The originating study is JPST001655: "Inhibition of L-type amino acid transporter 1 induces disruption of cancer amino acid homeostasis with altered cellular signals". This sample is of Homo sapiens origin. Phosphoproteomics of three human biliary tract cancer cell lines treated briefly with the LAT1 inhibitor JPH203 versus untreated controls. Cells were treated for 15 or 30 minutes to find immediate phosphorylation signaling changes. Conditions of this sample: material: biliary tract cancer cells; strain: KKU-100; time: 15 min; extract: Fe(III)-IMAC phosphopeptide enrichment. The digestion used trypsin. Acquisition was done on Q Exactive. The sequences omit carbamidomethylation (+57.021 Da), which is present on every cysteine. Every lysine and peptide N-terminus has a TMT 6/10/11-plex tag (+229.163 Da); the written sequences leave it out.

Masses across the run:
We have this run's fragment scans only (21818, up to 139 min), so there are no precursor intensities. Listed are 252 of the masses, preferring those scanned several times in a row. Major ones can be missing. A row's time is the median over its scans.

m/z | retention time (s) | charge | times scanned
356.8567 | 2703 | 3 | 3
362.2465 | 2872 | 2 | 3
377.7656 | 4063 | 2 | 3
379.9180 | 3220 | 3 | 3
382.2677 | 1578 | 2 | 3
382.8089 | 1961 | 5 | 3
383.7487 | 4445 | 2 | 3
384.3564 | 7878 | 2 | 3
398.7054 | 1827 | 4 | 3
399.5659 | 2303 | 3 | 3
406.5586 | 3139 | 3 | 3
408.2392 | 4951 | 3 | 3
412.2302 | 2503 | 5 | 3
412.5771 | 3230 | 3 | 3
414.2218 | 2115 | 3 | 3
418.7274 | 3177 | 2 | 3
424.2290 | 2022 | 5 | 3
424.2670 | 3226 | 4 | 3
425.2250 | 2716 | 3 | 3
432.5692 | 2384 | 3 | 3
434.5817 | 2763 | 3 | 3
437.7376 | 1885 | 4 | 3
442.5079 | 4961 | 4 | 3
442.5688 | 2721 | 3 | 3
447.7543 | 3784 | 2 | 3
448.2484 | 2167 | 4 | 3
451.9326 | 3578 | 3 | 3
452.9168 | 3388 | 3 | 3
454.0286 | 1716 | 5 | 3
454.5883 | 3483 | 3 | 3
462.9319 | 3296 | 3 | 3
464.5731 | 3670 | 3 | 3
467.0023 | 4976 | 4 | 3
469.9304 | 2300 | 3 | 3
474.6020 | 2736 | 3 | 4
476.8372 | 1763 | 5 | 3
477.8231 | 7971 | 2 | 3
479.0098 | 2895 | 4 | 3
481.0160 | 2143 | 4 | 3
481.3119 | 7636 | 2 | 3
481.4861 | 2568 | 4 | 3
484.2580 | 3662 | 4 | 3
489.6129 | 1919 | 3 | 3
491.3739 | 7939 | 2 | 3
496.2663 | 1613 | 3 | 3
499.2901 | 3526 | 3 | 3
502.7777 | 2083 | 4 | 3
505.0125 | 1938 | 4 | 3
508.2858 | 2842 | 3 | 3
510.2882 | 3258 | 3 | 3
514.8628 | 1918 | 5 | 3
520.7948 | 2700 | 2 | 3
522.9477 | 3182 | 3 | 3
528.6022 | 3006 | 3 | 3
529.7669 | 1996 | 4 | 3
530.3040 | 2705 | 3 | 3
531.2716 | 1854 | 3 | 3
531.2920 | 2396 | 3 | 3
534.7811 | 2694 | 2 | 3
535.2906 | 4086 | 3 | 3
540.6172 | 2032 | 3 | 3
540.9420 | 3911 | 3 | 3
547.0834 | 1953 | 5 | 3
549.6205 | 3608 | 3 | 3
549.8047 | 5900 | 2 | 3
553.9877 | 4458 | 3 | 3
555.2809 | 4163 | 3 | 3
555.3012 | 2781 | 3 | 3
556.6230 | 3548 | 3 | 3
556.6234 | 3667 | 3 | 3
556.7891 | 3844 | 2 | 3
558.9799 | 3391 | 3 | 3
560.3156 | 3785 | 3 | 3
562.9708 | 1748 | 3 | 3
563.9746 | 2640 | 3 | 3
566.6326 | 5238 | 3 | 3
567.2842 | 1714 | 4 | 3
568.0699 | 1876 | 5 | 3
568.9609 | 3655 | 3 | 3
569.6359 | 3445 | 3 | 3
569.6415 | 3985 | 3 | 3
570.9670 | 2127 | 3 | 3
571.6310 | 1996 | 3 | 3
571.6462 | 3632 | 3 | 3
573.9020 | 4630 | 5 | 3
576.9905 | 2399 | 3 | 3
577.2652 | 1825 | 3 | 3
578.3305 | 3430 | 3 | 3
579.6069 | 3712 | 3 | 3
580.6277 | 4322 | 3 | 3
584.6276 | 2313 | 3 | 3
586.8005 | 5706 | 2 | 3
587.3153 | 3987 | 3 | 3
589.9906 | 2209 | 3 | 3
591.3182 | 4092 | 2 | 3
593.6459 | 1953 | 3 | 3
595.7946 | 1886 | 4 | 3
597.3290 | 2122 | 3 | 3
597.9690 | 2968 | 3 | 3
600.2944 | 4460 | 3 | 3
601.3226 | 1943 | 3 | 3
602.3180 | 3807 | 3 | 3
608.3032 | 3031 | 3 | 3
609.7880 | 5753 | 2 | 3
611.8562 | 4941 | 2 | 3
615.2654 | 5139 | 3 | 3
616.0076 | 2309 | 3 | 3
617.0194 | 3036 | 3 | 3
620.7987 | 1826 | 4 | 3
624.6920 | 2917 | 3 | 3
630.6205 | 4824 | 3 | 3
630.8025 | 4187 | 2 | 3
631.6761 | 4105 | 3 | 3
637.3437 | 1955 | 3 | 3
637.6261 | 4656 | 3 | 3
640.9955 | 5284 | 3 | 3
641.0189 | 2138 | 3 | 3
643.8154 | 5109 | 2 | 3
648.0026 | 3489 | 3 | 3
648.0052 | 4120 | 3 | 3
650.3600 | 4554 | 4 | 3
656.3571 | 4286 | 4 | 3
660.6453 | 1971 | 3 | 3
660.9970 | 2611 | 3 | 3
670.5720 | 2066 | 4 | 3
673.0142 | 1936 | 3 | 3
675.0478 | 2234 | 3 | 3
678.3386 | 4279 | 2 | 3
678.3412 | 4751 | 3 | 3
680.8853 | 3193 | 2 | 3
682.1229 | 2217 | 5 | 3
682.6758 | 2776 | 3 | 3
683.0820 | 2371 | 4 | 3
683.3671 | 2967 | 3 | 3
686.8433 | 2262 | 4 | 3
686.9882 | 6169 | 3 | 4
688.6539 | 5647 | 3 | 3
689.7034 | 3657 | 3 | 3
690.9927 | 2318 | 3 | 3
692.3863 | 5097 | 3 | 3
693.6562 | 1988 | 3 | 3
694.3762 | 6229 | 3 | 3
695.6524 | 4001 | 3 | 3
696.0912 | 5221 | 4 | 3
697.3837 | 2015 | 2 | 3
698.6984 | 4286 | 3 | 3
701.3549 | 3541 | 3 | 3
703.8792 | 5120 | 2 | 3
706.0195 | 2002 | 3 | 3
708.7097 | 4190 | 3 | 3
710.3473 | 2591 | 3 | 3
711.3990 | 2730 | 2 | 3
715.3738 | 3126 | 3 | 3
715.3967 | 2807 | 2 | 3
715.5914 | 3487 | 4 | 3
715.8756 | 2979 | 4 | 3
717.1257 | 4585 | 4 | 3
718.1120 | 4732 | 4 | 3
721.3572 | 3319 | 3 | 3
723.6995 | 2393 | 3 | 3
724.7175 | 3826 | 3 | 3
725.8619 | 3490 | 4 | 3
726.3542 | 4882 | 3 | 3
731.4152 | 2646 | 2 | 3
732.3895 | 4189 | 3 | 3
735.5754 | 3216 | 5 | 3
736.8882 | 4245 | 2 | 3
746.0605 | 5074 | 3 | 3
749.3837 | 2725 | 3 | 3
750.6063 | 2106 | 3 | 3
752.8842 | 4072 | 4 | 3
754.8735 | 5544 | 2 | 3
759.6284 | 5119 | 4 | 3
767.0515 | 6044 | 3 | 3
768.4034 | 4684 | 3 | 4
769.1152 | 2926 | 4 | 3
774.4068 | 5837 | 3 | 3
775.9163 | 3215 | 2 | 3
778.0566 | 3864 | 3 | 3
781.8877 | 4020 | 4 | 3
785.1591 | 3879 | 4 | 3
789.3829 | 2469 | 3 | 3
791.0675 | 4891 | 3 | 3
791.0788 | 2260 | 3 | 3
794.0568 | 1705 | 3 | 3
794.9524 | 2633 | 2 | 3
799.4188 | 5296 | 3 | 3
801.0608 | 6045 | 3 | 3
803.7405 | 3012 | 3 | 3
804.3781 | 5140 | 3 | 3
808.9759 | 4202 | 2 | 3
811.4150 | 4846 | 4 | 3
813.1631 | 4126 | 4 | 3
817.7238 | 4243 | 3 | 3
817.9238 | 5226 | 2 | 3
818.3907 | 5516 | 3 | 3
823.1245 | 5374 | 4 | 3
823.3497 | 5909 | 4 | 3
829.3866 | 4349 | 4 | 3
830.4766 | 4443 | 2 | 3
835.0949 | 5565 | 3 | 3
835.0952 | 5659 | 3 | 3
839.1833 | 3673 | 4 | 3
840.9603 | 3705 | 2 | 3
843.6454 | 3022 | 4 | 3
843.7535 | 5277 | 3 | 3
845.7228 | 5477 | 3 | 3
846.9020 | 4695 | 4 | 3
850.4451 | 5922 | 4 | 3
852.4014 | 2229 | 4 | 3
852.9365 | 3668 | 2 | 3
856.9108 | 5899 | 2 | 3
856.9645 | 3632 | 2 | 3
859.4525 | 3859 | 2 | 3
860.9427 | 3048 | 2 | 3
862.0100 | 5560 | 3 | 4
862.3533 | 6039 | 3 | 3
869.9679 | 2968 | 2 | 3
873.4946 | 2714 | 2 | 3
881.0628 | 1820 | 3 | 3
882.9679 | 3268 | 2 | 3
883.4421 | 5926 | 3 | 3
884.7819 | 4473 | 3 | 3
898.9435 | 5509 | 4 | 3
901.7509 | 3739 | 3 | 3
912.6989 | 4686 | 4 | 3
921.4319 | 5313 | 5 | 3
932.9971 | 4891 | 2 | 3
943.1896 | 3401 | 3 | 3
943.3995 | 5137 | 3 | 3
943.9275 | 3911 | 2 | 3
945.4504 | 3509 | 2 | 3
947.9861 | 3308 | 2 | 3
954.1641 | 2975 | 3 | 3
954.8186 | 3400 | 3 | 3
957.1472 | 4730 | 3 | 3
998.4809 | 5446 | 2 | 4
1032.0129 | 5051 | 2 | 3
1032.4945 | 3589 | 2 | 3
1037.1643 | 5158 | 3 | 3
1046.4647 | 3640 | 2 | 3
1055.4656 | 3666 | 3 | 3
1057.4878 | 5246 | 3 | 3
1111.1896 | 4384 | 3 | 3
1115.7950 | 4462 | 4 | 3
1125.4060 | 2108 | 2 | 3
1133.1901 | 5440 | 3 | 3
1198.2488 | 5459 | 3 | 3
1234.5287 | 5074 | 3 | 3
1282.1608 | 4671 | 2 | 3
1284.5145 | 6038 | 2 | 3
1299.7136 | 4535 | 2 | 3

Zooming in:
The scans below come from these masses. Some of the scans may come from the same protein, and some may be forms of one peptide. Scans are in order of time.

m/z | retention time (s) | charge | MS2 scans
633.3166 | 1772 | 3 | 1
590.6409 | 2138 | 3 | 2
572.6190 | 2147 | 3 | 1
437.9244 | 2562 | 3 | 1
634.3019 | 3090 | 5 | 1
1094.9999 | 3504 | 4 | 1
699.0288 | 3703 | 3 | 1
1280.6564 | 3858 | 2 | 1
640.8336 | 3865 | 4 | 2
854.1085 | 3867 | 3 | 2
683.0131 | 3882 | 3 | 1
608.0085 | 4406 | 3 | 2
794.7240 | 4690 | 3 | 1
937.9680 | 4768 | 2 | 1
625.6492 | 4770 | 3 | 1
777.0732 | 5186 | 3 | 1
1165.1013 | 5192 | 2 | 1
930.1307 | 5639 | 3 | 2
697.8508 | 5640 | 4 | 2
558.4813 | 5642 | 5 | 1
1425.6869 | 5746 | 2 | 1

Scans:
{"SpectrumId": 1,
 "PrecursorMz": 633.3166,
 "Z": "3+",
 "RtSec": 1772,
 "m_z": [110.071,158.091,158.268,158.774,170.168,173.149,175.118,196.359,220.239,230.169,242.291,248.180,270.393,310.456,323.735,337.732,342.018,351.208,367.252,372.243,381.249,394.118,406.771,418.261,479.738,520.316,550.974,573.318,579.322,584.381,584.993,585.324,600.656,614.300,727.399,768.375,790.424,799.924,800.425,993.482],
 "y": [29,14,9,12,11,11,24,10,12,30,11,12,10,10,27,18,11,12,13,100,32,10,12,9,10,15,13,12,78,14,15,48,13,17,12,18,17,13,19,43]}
Peak identities: -
Sequences that fit: none found

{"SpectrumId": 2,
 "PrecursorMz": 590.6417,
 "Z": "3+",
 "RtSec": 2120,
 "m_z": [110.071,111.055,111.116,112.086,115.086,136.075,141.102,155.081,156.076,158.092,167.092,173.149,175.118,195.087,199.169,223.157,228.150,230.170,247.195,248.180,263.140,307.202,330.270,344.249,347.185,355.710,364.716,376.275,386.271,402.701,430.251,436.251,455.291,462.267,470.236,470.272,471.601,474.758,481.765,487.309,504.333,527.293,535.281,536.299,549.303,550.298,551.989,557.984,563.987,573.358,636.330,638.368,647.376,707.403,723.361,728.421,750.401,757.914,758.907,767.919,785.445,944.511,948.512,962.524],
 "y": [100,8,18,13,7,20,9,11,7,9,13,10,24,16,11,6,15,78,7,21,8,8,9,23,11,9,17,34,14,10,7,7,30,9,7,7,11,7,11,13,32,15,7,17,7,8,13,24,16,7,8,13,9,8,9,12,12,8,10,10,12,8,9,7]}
Peak identities: 110.071 = immonium H, 112.086 = immonium R-NH3, 136.075 = immonium Y, 228.150 = b2-H3PO4++, 230.170 = cleaved tag, 355.710 = y4-H2O++, 364.716 = y4++, 376.275 = y1, 386.271 = b1, 402.701 = b5-H2O++, 455.291 = b2-H3PO4, 474.758 = y6++, 487.309 = y2-NH3, 504.333 = y2, 557.984 = precursor-H3PO4+++, 573.358 = y3-H2O, 728.421 = y4, 785.445 = y5, 944.511 = b7-H3PO4, 948.512 = y6
Sequences that fit: {"RS(ph)PATYGHSQK": "98%"}
Protein: Transmembrane protein 131-like (TMEM131L, A2VDJ0)

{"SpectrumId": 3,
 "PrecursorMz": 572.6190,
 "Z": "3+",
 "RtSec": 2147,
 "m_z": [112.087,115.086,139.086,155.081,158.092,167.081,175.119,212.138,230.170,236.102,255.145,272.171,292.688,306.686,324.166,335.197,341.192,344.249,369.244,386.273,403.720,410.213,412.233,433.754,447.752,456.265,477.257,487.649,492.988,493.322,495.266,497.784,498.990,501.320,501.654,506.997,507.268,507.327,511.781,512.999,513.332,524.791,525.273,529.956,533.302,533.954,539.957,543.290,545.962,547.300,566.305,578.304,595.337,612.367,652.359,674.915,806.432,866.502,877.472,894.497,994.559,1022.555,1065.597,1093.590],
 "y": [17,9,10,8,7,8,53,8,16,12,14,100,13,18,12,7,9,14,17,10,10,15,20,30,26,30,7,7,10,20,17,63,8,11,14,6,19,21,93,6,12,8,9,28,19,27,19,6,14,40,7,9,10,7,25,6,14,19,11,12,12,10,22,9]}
Peak identities: 112.087 = immonium R-NH3, 155.081 = internal GP, 158.092 = y1-NH3, 175.119 = y1, 230.170 = cleaved tag, 255.145 = y2-NH3, 272.171 = y2, 306.686 = b3++, 335.197 = b4++, 341.192 = y3-H3PO4, 386.273 = b1, 403.720 = b6-NH3++, 412.233 = b6++, 447.752 = b7++, 511.781 = b8++, 525.273 = y5-H3PO4, 539.957 = precursor-H3PO4+++, 547.300 = b9++, 595.337 = b3-NH3, 612.367 = b3, 652.359 = b4-NH3, 806.432 = b6-NH3, 866.502 = a7, 877.472 = b7-NH3, 894.497 = b7, 994.559 = a8, 1022.555 = b8, 1065.597 = a9, 1093.590 = b9
Sequences that fit: {"RPEGPGAQAPSS(ph)PR": "95%"}
Protein: Alpha-taxilin (TXLNA, P40222)

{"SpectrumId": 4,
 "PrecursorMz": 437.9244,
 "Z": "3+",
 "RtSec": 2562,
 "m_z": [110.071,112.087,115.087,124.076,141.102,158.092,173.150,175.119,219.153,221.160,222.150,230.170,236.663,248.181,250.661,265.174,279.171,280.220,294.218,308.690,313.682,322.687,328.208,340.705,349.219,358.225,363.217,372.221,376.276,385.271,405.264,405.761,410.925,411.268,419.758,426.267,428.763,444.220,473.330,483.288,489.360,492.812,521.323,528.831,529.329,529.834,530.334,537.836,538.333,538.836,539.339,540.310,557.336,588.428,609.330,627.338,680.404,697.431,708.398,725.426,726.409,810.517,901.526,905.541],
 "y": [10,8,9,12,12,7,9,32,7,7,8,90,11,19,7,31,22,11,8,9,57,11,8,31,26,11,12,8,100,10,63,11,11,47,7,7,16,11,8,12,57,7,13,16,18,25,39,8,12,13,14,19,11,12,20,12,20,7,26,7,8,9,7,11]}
Peak identities: 112.087 = immonium R-NH3, 222.150 = b2++, 230.170 = cleaved tag, 250.661 = b3++, 279.171 = b4++, 313.682 = b5-H3PO4++, 363.217 = b6-H3PO4++, 376.276 = y1, 405.264 = precursor-H3PO4+++, 419.758 = b7-H3PO4++, 426.267 = b2-NH3, 483.288 = b3-NH3, 489.360 = y2, 540.310 = b4-NH3, 557.336 = b4, 588.428 = y3, 725.426 = b6-H3PO4
Sequences that fit: {"GRGGS(ph)VIK": "99%"}
Protein: Sprouty-related, EVH1 domain-containing protein 2 (SPRED2, Q7Z698)

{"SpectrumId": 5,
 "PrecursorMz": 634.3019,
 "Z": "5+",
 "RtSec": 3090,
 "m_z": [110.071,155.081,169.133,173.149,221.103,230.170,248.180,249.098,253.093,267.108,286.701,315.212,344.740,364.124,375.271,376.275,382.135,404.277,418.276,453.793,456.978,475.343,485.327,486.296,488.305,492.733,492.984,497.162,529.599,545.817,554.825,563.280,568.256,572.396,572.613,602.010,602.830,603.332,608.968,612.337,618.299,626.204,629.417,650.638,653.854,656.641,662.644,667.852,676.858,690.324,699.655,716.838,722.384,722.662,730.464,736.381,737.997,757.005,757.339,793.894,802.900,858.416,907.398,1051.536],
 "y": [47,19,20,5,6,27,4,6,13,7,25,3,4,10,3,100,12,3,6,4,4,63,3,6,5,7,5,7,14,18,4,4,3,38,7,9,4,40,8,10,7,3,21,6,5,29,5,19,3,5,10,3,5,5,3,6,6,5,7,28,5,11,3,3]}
Peak identities: -
Sequences that fit: no peptide assigned

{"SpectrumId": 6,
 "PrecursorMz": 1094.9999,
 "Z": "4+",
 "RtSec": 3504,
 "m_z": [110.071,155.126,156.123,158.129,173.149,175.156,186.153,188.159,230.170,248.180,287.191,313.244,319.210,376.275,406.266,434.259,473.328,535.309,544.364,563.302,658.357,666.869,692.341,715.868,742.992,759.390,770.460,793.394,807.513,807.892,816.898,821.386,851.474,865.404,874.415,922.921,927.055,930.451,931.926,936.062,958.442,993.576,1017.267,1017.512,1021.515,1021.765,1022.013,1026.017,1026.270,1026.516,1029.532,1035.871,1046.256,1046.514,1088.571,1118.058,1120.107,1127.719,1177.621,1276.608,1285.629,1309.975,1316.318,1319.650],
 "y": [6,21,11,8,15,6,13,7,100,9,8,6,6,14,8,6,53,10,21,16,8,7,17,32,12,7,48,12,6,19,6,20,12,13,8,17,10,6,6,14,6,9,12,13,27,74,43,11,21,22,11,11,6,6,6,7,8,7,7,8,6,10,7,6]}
Peak identities: 110.071 = immonium H, 230.170 = cleaved tag, 287.191 = b1, 376.275 = y1, 406.266 = a2, 434.259 = b2, 473.328 = y2, 535.309 = a3, 544.364 = y3, 563.302 = b3, 658.357 = b7++, 692.341 = b4, 715.868 = b8++, 742.992 = y7++, 770.460 = y5, 793.394 = a5, 807.513 = y8++, 807.892 = b10-H3PO4++, 821.386 = b5, 865.404 = b11-H3PO4++, 922.921 = b12-H3PO4++, 927.055 = y10-H2O++, 930.451 = a6, 936.062 = y10++, 958.442 = b6, 993.576 = y11++, 1127.719 = y6
Sequences that fit: {"GFEEEHKDS(ph)DDDS(ph)S(ph)DDEQEKKPEAPK": "85%"}
Protein: Splicing factor 3B subunit 2 (SF3B2, Q13435)

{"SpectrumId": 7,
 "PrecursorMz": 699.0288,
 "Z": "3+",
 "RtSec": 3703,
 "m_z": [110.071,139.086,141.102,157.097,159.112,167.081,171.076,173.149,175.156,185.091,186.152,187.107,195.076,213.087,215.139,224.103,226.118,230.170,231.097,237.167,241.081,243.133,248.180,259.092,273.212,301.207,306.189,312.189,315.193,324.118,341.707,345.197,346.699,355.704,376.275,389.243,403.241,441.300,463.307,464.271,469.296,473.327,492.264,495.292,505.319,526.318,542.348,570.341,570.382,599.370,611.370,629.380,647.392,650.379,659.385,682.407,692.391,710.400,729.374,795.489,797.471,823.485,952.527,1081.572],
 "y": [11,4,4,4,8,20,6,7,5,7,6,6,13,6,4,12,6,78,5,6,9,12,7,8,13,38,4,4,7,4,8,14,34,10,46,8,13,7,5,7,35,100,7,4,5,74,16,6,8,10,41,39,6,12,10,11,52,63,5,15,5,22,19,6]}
Peak identities: 157.097 = internal PS-CO, 159.112 = internal SV-CO, 167.081 = internal PS-H2O, 185.091 = internal PS, 187.107 = internal SV, 213.087 = internal ET-H2O, 215.139 = internal LE-CO, 226.118 = internal PAG, 230.170 = cleaved tag, 231.097 = internal ET, 237.167 = y2++, 241.081 = internal EE-H2O, 243.133 = internal LE, 259.092 = internal EE, 273.212 = a1, 301.207 = b1, 315.193 = y4-H3PO4++, 376.275 = y1, 441.300 = a3, 469.296 = b3, 473.327 = y2, 526.318 = b4, 542.348 = y3-H3PO4, 629.380 = y4-H3PO4, 682.407 = a6, 692.391 = b6-H2O, 710.400 = b6, 795.489 = a7, 823.485 = b7, 952.527 = b8, 1081.572 = b9
Sequences that fit: {"APAGPSLEETSVSS(ph)PK": "95%"}
Protein: HEAT repeat-containing protein 6 (HEATR6, Q6AI08)

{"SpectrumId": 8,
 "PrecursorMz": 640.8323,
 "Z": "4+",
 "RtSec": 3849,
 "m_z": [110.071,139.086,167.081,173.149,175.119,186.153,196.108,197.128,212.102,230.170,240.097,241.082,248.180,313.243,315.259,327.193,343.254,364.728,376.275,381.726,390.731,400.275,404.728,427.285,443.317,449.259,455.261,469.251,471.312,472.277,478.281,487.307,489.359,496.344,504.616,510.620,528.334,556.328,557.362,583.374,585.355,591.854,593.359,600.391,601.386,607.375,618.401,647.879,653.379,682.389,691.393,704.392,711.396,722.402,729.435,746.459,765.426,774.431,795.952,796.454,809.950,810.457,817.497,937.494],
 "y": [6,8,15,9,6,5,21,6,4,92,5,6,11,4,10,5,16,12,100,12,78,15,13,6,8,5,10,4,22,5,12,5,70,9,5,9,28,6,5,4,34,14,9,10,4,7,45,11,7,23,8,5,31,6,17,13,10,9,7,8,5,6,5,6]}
Peak identities: 230.170 = cleaved tag, 315.259 = a1, 343.254 = b1, 364.728 = y4-H2O++, 376.275 = y1, 400.275 = b2, 443.317 = a3, 471.312 = b3, 487.307 = internal EK, 489.359 = y2, 528.334 = b4, 557.362 = a5, 585.355 = b5, 600.391 = y3-H2O, 618.401 = y3, 647.879 = b10-H3PO4++, 691.393 = b11-H3PO4++, 711.396 = b7-H3PO4, 729.435 = y4-NH3, 746.459 = y4, 817.497 = y5, 937.494 = b9-H3PO4
Sequences that fit: {"LGAGGGS(ph)PEKSPS(ph)AQELK": "75%", "LGAGGGS(ph)PEKS(ph)PSAQELK": "20%"}
Protein: E3 ubiquitin-protein ligase CHIP (STUB1, Q9UNE7)

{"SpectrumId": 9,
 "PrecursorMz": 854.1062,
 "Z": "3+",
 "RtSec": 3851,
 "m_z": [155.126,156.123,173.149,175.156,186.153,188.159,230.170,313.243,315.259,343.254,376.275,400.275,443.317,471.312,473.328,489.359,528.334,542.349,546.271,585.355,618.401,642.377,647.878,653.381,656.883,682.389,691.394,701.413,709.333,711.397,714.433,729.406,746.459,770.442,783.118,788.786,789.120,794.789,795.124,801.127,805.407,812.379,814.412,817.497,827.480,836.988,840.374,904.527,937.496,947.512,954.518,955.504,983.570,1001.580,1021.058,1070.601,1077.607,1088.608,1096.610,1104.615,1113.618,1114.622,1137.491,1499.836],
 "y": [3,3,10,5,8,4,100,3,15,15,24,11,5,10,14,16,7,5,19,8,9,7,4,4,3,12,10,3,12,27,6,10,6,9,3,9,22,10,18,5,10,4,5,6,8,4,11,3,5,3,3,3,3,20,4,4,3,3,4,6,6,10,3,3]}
Peak identities: 230.170 = cleaved tag, 315.259 = a1, 343.254 = b1, 376.275 = y1, 400.275 = b2, 443.317 = a3, 471.312 = b3, 489.359 = y2, 528.334 = b4, 585.355 = b5, 618.401 = y3, 642.377 = b6, 647.878 = b10-H3PO4++, 711.397 = b7-H3PO4, 714.433 = y9-H3PO4++, 746.459 = y4, 817.497 = y5, 827.480 = y11-H3PO4++, 904.527 = y6, 937.496 = b9-H3PO4, 983.570 = y7-H2O, 1001.580 = y7, 1070.601 = y8-H3PO4
Sequences that fit: {"LGAGGGS(ph)PEKS(ph)PSAQELK": "98%"}
Protein: E3 ubiquitin-protein ligase CHIP (STUB1, Q9UNE7)

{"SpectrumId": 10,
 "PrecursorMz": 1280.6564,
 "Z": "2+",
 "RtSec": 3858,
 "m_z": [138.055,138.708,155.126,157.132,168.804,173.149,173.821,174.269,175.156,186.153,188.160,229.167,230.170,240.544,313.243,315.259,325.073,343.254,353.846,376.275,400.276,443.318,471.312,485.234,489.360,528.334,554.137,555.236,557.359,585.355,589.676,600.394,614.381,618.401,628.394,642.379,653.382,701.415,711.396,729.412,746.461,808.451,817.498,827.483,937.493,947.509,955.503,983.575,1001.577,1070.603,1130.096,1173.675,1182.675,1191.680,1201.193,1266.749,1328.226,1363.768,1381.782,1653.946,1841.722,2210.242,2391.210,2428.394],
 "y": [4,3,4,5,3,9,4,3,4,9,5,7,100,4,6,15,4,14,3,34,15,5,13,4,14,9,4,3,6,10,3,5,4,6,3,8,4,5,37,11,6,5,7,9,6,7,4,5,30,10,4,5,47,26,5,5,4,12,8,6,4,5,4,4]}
The same neutral mass as scan 9, at another charge and at about the same time. Shared peaks include scan 9's b5, b6, y1, y2, y3, y4, y5 and y7.
Peak identities: 230.170 = cleaved tag, 315.259 = a1, 343.254 = b1, 376.275 = y1, 400.276 = b2, 443.318 = a3, 471.312 = b3, 489.360 = y2, 528.334 = b4, 557.359 = a5, 585.355 = b5, 600.394 = y3-H2O, 614.381 = a6, 618.401 = y3, 642.379 = b6, 711.396 = b7-H3PO4, 746.461 = y4, 808.451 = b8-H3PO4, 817.498 = y5, 827.483 = y11-H3PO4++, 937.493 = b9-H3PO4, 983.575 = y7-H2O, 1001.577 = y7, 1070.603 = y8-H3PO4, 1653.946 = y11-H3PO4
Sequences that fit: {"LGAGGGS(ph)PEKS(ph)PSAQELK": "80%", "LGAGGGS(ph)PEKSPS(ph)AQELK": "20%"}
Protein: E3 ubiquitin-protein ligase CHIP (STUB1, Q9UNE7)

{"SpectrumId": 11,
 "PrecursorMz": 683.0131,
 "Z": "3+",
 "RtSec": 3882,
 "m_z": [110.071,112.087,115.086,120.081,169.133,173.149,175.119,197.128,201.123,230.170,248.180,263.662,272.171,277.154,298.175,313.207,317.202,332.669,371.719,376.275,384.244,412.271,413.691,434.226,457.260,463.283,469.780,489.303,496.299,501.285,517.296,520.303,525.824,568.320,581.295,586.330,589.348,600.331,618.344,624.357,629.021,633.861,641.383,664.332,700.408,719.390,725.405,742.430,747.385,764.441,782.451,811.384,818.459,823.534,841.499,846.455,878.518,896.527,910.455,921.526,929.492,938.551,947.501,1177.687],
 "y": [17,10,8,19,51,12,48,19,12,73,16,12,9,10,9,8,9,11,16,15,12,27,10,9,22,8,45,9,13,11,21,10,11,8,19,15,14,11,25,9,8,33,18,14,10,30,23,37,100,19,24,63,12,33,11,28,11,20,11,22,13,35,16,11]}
Peak identities: 112.087 = immonium R-NH3, 120.081 = immonium F, 175.119 = y1, 230.170 = cleaved tag, 298.175 = internal VTP, 313.207 = y2-H2O, 332.669 = y5-H2O++, 371.719 = y7-H3PO4++, 434.226 = b2, 469.780 = y9-H3PO4++, 517.296 = b3-CH4SO, 520.303 = y10-H3PO4++, 581.295 = b3, 618.344 = b4-CH4SO, 641.383 = y6-H3PO4, 664.332 = b4-H2O, 742.430 = y7-H3PO4, 747.385 = b5-CH4SO, 811.384 = b5, 841.499 = y8-H3PO4, 846.455 = b6-CH4SO, 910.455 = b6, 938.551 = y9-H3PO4, 947.501 = b7-CH4SO
Sequences that fit: {"M(ox)GFTEVTPVTGAS(ph)LRR": "65%", "M(ox)GFTEVTPVT(ph)GASLRR": "35%"}
Protein: Double-stranded RNA-specific adenosine deaminase (ADAR, P55265)

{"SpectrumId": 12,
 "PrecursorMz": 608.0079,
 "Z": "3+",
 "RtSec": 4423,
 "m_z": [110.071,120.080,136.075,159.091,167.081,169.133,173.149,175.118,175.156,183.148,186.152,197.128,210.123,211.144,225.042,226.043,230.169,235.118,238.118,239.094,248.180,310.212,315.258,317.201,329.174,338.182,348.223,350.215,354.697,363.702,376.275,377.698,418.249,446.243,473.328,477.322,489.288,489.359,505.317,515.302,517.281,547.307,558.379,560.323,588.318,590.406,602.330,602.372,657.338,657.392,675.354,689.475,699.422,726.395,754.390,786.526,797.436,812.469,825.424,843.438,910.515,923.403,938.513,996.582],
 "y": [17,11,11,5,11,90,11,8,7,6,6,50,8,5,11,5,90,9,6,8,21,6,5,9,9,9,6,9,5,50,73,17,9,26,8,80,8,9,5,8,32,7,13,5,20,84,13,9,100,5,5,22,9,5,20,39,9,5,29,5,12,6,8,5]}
Peak identities: 169.133 = internal PV-CO, 183.148 = internal LP-CO, 197.128 = internal PV, 211.144 = internal LP, 230.169 = cleaved tag, 310.212 = internal LPV, 317.201 = b1, 376.275 = y1, 418.249 = a2, 446.243 = b2, 477.322 = y2, 489.288 = a3, 517.281 = b3, 560.323 = a4, 588.318 = b4, 590.406 = y3, 602.330 = precursor-NH3+++, 657.338 = b5-H3PO4, 689.475 = y4, 754.390 = b6-H3PO4, 786.526 = y5, 825.424 = b7-H3PO4, 923.403 = b7, 938.513 = b8-H3PO4
Sequences that fit: {"SEAAS(ph)PALPVITK": "99%"}
Protein: Forkhead box protein C2 (FOXC2, Q99958)

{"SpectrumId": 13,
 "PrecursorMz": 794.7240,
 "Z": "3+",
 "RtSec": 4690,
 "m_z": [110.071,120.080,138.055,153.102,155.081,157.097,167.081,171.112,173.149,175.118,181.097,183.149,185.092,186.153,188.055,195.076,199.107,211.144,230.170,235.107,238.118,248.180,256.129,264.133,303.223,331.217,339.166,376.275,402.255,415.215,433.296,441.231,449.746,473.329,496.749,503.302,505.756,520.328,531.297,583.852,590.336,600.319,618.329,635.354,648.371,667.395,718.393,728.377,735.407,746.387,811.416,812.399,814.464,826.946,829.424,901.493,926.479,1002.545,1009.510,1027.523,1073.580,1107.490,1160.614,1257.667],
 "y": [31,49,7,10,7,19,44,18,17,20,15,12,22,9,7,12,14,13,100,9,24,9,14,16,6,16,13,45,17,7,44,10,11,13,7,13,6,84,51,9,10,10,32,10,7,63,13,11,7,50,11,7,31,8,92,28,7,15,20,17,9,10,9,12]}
Peak identities: 120.080 = immonium F, 157.097 = internal PS-CO, 167.081 = internal PS-H2O, 171.112 = internal PT-CO, 181.097 = internal PT-H2O, 185.092 = internal PS, 199.107 = internal PT, 230.170 = cleaved tag, 235.107 = internal SF, 238.118 = internal PSA-H2O, 256.129 = internal PSA, 303.223 = a1, 331.217 = b1, 376.275 = y1, 402.255 = b2, 433.296 = y2, 503.302 = a3, 520.328 = y3, 531.297 = b3, 590.336 = a4, 600.319 = b4-H2O, 618.329 = b4, 667.395 = y4, 718.393 = a5, 746.387 = b5, 814.464 = y5, 829.424 = b6-H3PO4, 901.493 = y6, 926.479 = b7-H3PO4, 1002.545 = y7, 1027.523 = b8-H3PO4, 1073.580 = y8, 1107.490 = b8-H2O, 1160.614 = y9, 1257.667 = y10
Sequences that fit: {"TAESQT(ph)PTPSATSFFSGK": "95%"}
Protein: Double-stranded RNA-specific adenosine deaminase (ADAR, P55265)

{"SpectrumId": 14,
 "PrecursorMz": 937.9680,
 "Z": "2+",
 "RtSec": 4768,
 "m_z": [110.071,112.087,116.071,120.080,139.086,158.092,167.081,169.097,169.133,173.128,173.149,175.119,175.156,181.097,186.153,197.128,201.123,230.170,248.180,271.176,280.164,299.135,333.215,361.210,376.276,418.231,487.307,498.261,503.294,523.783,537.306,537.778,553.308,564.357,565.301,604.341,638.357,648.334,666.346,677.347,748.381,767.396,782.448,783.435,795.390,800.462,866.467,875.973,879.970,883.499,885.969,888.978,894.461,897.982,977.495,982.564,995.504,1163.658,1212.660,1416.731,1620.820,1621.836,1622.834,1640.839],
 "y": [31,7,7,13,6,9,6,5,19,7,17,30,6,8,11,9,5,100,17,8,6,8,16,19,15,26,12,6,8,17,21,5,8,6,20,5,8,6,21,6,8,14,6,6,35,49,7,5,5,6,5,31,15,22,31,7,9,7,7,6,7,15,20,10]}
Peak identities: 112.087 = immonium R-NH3, 120.080 = immonium F, 158.092 = y1-NH3, 169.133 = internal PV-CO, 173.128 = internal VT-CO, 175.119 = y1, 197.128 = internal PV, 201.123 = internal VT, 230.170 = cleaved tag, 271.176 = y2-NH3, 333.215 = a1, 361.210 = b1, 418.231 = b2, 503.294 = y5, 537.306 = a3, 565.301 = b3, 604.341 = y6, 638.357 = a4, 648.334 = b4-H2O, 666.346 = b4, 767.396 = a5, 782.448 = y8-H2O, 783.435 = y8-NH3, 795.390 = b5, 800.462 = y8, 866.467 = a6, 883.499 = y9-H3PO4, 888.978 = precursor-H3PO4++, 894.461 = b6, 977.495 = b7-H3PO4, 982.564 = y10-H3PO4, 1212.660 = y12-H3PO4
Sequences that fit: {"MGFTEVT(ph)PVTGASLR": "99%"}
Protein: Double-stranded RNA-specific adenosine deaminase (ADAR, P55265)

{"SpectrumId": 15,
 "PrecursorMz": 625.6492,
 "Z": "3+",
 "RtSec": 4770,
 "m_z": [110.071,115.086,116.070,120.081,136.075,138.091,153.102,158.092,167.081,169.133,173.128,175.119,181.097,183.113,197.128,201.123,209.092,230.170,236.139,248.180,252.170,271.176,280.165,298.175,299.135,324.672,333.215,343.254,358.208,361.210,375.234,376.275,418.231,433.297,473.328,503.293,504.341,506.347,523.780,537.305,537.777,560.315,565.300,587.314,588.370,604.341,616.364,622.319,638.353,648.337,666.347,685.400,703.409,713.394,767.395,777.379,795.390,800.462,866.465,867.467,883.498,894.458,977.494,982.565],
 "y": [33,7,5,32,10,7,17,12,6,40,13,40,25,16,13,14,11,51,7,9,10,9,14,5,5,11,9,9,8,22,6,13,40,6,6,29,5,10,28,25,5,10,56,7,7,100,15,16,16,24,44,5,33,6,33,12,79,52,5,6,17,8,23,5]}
The same neutral mass as scan 14, at another charge and at about the same time. Recurring here: scan 14's b3, b4, b5, b6, y1, y5, y6 and y8.
Peak identities: 120.081 = immonium F, 158.092 = y1-NH3, 169.133 = internal PV-CO, 173.128 = internal VT-CO, 175.119 = y1, 183.113 = internal VT-H2O, 197.128 = internal PV, 201.123 = internal VT, 230.170 = cleaved tag, 271.176 = y2-NH3, 280.165 = internal PVT-H2O, 298.175 = internal PVT, 333.215 = a1, 358.208 = y3-NH3, 361.210 = b1, 375.234 = y3, 418.231 = b2, 503.293 = y5, 537.305 = a3, 565.300 = b3, 587.314 = y6-NH3, 604.341 = y6, 638.353 = a4, 648.337 = b4-H2O, 666.347 = b4, 685.400 = y7-H2O, 703.409 = y7, 767.395 = a5, 777.379 = b5-H2O, 795.390 = b5, 800.462 = y8, 866.465 = a6, 883.498 = y9-H3PO4, 894.458 = b6, 977.494 = b7-H3PO4, 982.565 = y10-H3PO4
Sequences that fit: {"MGFTEVT(ph)PVTGASLR": "99%"}
Protein: Double-stranded RNA-specific adenosine deaminase (ADAR, P55265)

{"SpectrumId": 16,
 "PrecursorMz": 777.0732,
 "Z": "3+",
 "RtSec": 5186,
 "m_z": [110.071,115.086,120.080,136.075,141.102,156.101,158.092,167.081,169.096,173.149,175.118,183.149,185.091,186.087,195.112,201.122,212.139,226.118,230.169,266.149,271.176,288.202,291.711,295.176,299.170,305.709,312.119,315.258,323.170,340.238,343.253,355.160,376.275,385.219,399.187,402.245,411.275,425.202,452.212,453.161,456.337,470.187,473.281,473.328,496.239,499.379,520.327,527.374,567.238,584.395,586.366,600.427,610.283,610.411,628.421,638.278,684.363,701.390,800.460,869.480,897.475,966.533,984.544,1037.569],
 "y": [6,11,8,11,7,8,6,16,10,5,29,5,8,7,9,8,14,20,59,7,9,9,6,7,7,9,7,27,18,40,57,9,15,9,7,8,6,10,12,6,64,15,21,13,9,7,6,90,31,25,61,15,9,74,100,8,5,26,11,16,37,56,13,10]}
Peak identities: 141.102 = internal AP-CO, 158.092 = y1-NH3, 169.096 = internal AP, 175.118 = y1, 186.087 = internal AN, 195.112 = internal PP, 226.118 = internal PQ, 230.169 = cleaved tag, 271.176 = y2-NH3, 288.202 = y2, 299.170 = internal IAN, 315.258 = a1, 323.170 = internal PPQ, 343.253 = b1, 355.160 = internal PQE, 385.219 = y3-NH3, 402.245 = y3, 452.212 = internal PPQE, 456.337 = b2, 470.187 = internal PQED, 473.281 = y4, 499.379 = a3, 527.374 = b3, 567.238 = internal PPQED, 586.366 = y5, 600.427 = a4, 610.411 = b4-H2O, 628.421 = b4, 638.278 = internal PPQEDA, 684.363 = y6-NH3, 701.390 = y6, 800.460 = y7, 869.480 = y8-H3PO4, 966.533 = y9-H3PO4, 1037.569 = y10-H3PO4
Sequences that fit: {"ILATPPQEDAPS(ph)VDIANIR": "98%"}
Protein: Transketolase (TKT, P29401)

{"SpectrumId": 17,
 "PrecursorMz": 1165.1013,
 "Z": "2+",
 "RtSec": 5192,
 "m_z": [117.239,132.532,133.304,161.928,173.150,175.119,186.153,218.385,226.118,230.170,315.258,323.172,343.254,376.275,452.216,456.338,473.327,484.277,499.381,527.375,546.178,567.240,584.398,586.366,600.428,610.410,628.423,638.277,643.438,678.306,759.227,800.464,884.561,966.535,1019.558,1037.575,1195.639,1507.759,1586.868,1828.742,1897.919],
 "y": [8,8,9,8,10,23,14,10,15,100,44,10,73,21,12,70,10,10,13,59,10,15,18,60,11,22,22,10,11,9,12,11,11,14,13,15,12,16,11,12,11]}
The same neutral mass as scan 16, at another charge and at about the same time. Shared peaks include scan 16's b1, b2, b3, b4, y1, y5 and y7.
Peak identities: 175.119 = y1, 226.118 = internal PQ, 230.170 = cleaved tag, 315.258 = a1, 323.172 = internal PPQ, 343.254 = b1, 452.216 = internal PPQE, 456.338 = b2, 499.381 = a3, 527.375 = b3, 567.240 = internal PPQED, 586.366 = y5, 600.428 = a4, 610.410 = b4-H2O, 628.423 = b4, 638.277 = internal PPQEDA, 800.464 = y7, 966.535 = y9-H3PO4, 1037.575 = y10-H3PO4
Sequences that fit: {"ILATPPQEDAPS(ph)VDIANIR": "99%"}
Protein: Transketolase (TKT, P29401)

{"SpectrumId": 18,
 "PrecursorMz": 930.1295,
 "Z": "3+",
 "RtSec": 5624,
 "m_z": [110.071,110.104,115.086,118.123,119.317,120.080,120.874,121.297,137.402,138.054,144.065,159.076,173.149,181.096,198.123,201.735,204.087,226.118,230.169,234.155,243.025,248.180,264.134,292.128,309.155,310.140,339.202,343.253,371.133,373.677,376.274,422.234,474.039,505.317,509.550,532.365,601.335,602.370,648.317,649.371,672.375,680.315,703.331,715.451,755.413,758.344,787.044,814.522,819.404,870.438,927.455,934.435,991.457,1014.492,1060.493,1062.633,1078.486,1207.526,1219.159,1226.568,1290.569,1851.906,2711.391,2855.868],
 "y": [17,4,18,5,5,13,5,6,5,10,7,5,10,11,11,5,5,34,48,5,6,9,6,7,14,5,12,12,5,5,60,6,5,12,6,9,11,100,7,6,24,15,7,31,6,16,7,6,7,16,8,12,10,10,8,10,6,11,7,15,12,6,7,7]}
Peak identities: 120.080 = immonium F, 198.123 = internal PQ-CO, 226.118 = internal PQ, 230.169 = cleaved tag, 339.202 = internal PQL, 343.253 = b1, 376.274 = y1, 505.317 = y2, 601.335 = b3, 602.370 = y3, 672.375 = b4, 715.451 = y4, 755.413 = b5-CH4SO, 814.522 = y5, 819.404 = b5, 870.438 = b6-CH4SO, 927.455 = b7-CH4SO, 934.435 = b6, 991.457 = b7, 1014.492 = b8-CH4SO, 1062.633 = y7, 1078.486 = b8, 1207.526 = b9, 1290.569 = b10-H3PO4
Sequences that fit: {"IEEAM(ox)DGSET(ph)PQLFTVLPEK": "99%"}
Protein: Splicing factor 3B subunit 2 (SF3B2, Q13435)

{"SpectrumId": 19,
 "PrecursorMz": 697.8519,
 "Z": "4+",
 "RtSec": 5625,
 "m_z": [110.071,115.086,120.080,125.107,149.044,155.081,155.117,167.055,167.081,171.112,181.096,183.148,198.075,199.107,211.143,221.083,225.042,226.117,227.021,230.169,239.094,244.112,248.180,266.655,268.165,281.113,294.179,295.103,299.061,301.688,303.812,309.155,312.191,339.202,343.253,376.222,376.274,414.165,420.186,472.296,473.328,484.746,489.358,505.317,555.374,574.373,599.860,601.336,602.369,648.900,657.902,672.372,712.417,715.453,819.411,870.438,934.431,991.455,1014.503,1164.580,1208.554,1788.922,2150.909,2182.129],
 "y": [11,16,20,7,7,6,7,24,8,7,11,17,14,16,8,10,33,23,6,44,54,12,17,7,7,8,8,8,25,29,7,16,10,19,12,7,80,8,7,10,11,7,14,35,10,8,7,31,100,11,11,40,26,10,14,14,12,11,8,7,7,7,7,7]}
Same neutral mass as scan 18, in a different charge state and at about the same time. Shared peaks include scan 18's b4, b5, b6, b7, y1, y2, y3 and y4.
Peak identities: 120.080 = immonium F, 230.169 = cleaved tag, 301.688 = y3++, 339.202 = internal PQL, 343.253 = b1, 376.274 = y1, 472.296 = b2, 505.317 = y2, 601.336 = b3, 602.369 = y3, 672.372 = b4, 715.453 = y4, 819.411 = b5, 870.438 = b6-CH4SO, 934.431 = b6, 991.455 = b7
Sequences that fit: {"IEEAM(ox)DGSET(ph)PQLFTVLPEK": "60%", "IEEAM(ox)DGSETPQLFT(ph)VLPEK": "20%", "IEEAM(ox)DGS(ph)ETPQLFTVLPEK": "15%"}
Protein: Splicing factor 3B subunit 2 (SF3B2, Q13435)

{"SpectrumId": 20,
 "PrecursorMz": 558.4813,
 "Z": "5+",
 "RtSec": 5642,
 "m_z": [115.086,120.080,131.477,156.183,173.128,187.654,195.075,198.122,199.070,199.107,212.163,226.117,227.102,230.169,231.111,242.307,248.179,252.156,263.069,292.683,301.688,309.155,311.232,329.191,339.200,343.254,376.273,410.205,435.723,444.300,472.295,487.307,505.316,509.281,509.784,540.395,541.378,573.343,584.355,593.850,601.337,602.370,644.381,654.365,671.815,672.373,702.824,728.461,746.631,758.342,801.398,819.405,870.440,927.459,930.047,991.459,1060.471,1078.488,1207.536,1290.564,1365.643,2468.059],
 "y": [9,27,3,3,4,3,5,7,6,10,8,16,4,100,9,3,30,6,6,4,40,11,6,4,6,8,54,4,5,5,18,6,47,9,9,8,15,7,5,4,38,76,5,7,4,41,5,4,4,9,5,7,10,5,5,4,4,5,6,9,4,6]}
The same neutral mass as scan 18, at another charge and at about the same time. Recurring here: scan 18's b4, b5, b7, b8, b9, y1, y2 and y3.
Peak identities: 120.080 = immonium F, 198.122 = internal PQ-CO, 199.107 = internal PE-CO, 226.117 = internal PQ, 227.102 = internal PE, 230.169 = cleaved tag, 263.069 = internal M(ox)D, 292.683 = y3-H2O++, 301.688 = y3++, 339.200 = internal PQL, 343.254 = b1, 376.273 = y1, 444.300 = a2, 472.295 = b2, 487.307 = y2-H2O, 505.316 = y2, 573.343 = a3, 584.355 = y3-H2O, 601.337 = b3, 602.370 = y3, 644.381 = a4, 654.365 = b4-H2O, 672.373 = b4, 801.398 = b5-H2O, 819.405 = b5, 870.440 = b6-CH4SO, 927.459 = b7-CH4SO, 991.459 = b7, 1060.471 = b8-H2O, 1078.488 = b8, 1207.536 = b9, 1290.564 = b10-H3PO4
Sequences that fit: {"IEEAM(ox)DGSET(ph)PQLFTVLPEK": "85%", "IEEAM(ox)DGSETPQLFT(ph)VLPEK": "10%"}
Protein: Splicing factor 3B subunit 2 (SF3B2, Q13435)

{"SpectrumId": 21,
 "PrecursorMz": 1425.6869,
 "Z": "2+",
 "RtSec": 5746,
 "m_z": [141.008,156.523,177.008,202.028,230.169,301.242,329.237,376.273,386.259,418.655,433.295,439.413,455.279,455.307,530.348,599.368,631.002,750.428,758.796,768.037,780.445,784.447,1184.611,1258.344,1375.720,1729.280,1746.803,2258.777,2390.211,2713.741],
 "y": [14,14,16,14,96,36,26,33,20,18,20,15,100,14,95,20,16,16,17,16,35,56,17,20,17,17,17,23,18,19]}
Peak identities: -
Sequences that fit: unassigned

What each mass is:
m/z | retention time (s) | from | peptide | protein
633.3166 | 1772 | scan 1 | unassigned | -
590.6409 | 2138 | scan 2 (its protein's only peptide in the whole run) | RS(ph)PATYGHSQK | TMEM131L (rests on one peptide)
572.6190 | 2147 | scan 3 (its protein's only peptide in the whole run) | RPEGPGAQAPSS(ph)PR | TXLNA (rests on one peptide)
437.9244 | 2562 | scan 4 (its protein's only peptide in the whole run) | GRGGS(ph)VIK | SPRED2 (rests on one peptide)
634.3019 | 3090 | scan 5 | unassigned | -
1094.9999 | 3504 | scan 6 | GFEEEHKDS(ph)DDDS(ph)S(ph)DDEQEKKPEAPK | SF3B2
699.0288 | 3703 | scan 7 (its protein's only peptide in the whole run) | APAGPSLEETSVSS(ph)PK | HEATR6 (rests on one peptide)
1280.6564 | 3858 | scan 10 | LGAGGGS(ph)PEKS(ph)PSAQELK (site uncertain) | STUB1
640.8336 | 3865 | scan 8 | LGAGGGS(ph)PEKSPS(ph)AQELK (site uncertain) | STUB1
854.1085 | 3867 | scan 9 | LGAGGGS(ph)PEKS(ph)PSAQELK | STUB1
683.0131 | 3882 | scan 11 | M(ox)GFTEVTPVTGAS(ph)LRR (site uncertain) | ADAR
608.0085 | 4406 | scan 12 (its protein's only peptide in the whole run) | SEAAS(ph)PALPVITK | FOXC2 (rests on one peptide)
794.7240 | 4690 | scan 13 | TAESQT(ph)PTPSATSFFSGK | ADAR
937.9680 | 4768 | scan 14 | MGFTEVT(ph)PVTGASLR | ADAR
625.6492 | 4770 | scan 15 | MGFTEVT(ph)PVTGASLR | ADAR
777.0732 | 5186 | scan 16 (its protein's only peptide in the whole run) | ILATPPQEDAPS(ph)VDIANIR | TKT (rests on one peptide)
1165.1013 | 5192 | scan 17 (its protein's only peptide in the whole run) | ILATPPQEDAPS(ph)VDIANIR | TKT (rests on one peptide)
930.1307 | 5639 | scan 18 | IEEAM(ox)DGSET(ph)PQLFTVLPEK | SF3B2
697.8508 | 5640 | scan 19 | IEEAM(ox)DGSET(ph)PQLFTVLPEK (site uncertain) | SF3B2
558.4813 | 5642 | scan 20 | IEEAM(ox)DGSET(ph)PQLFTVLPEK (site uncertain) | SF3B2
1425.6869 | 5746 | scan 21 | unassigned | -

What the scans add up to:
- Scans 6, 18, 19 and 20: 2 peptides of Splicing factor 3B subunit 2 (SF3B2, Q13435). These scans cover residues 423-448 and 771-790 of its 895 residues.
- Scans 11, 13, 14 and 15: 3 peptides of Double-stranded RNA-specific adenosine deaminase (ADAR, P55265). These scans cover residues 596-613 and 802-817 of its 1226 residues.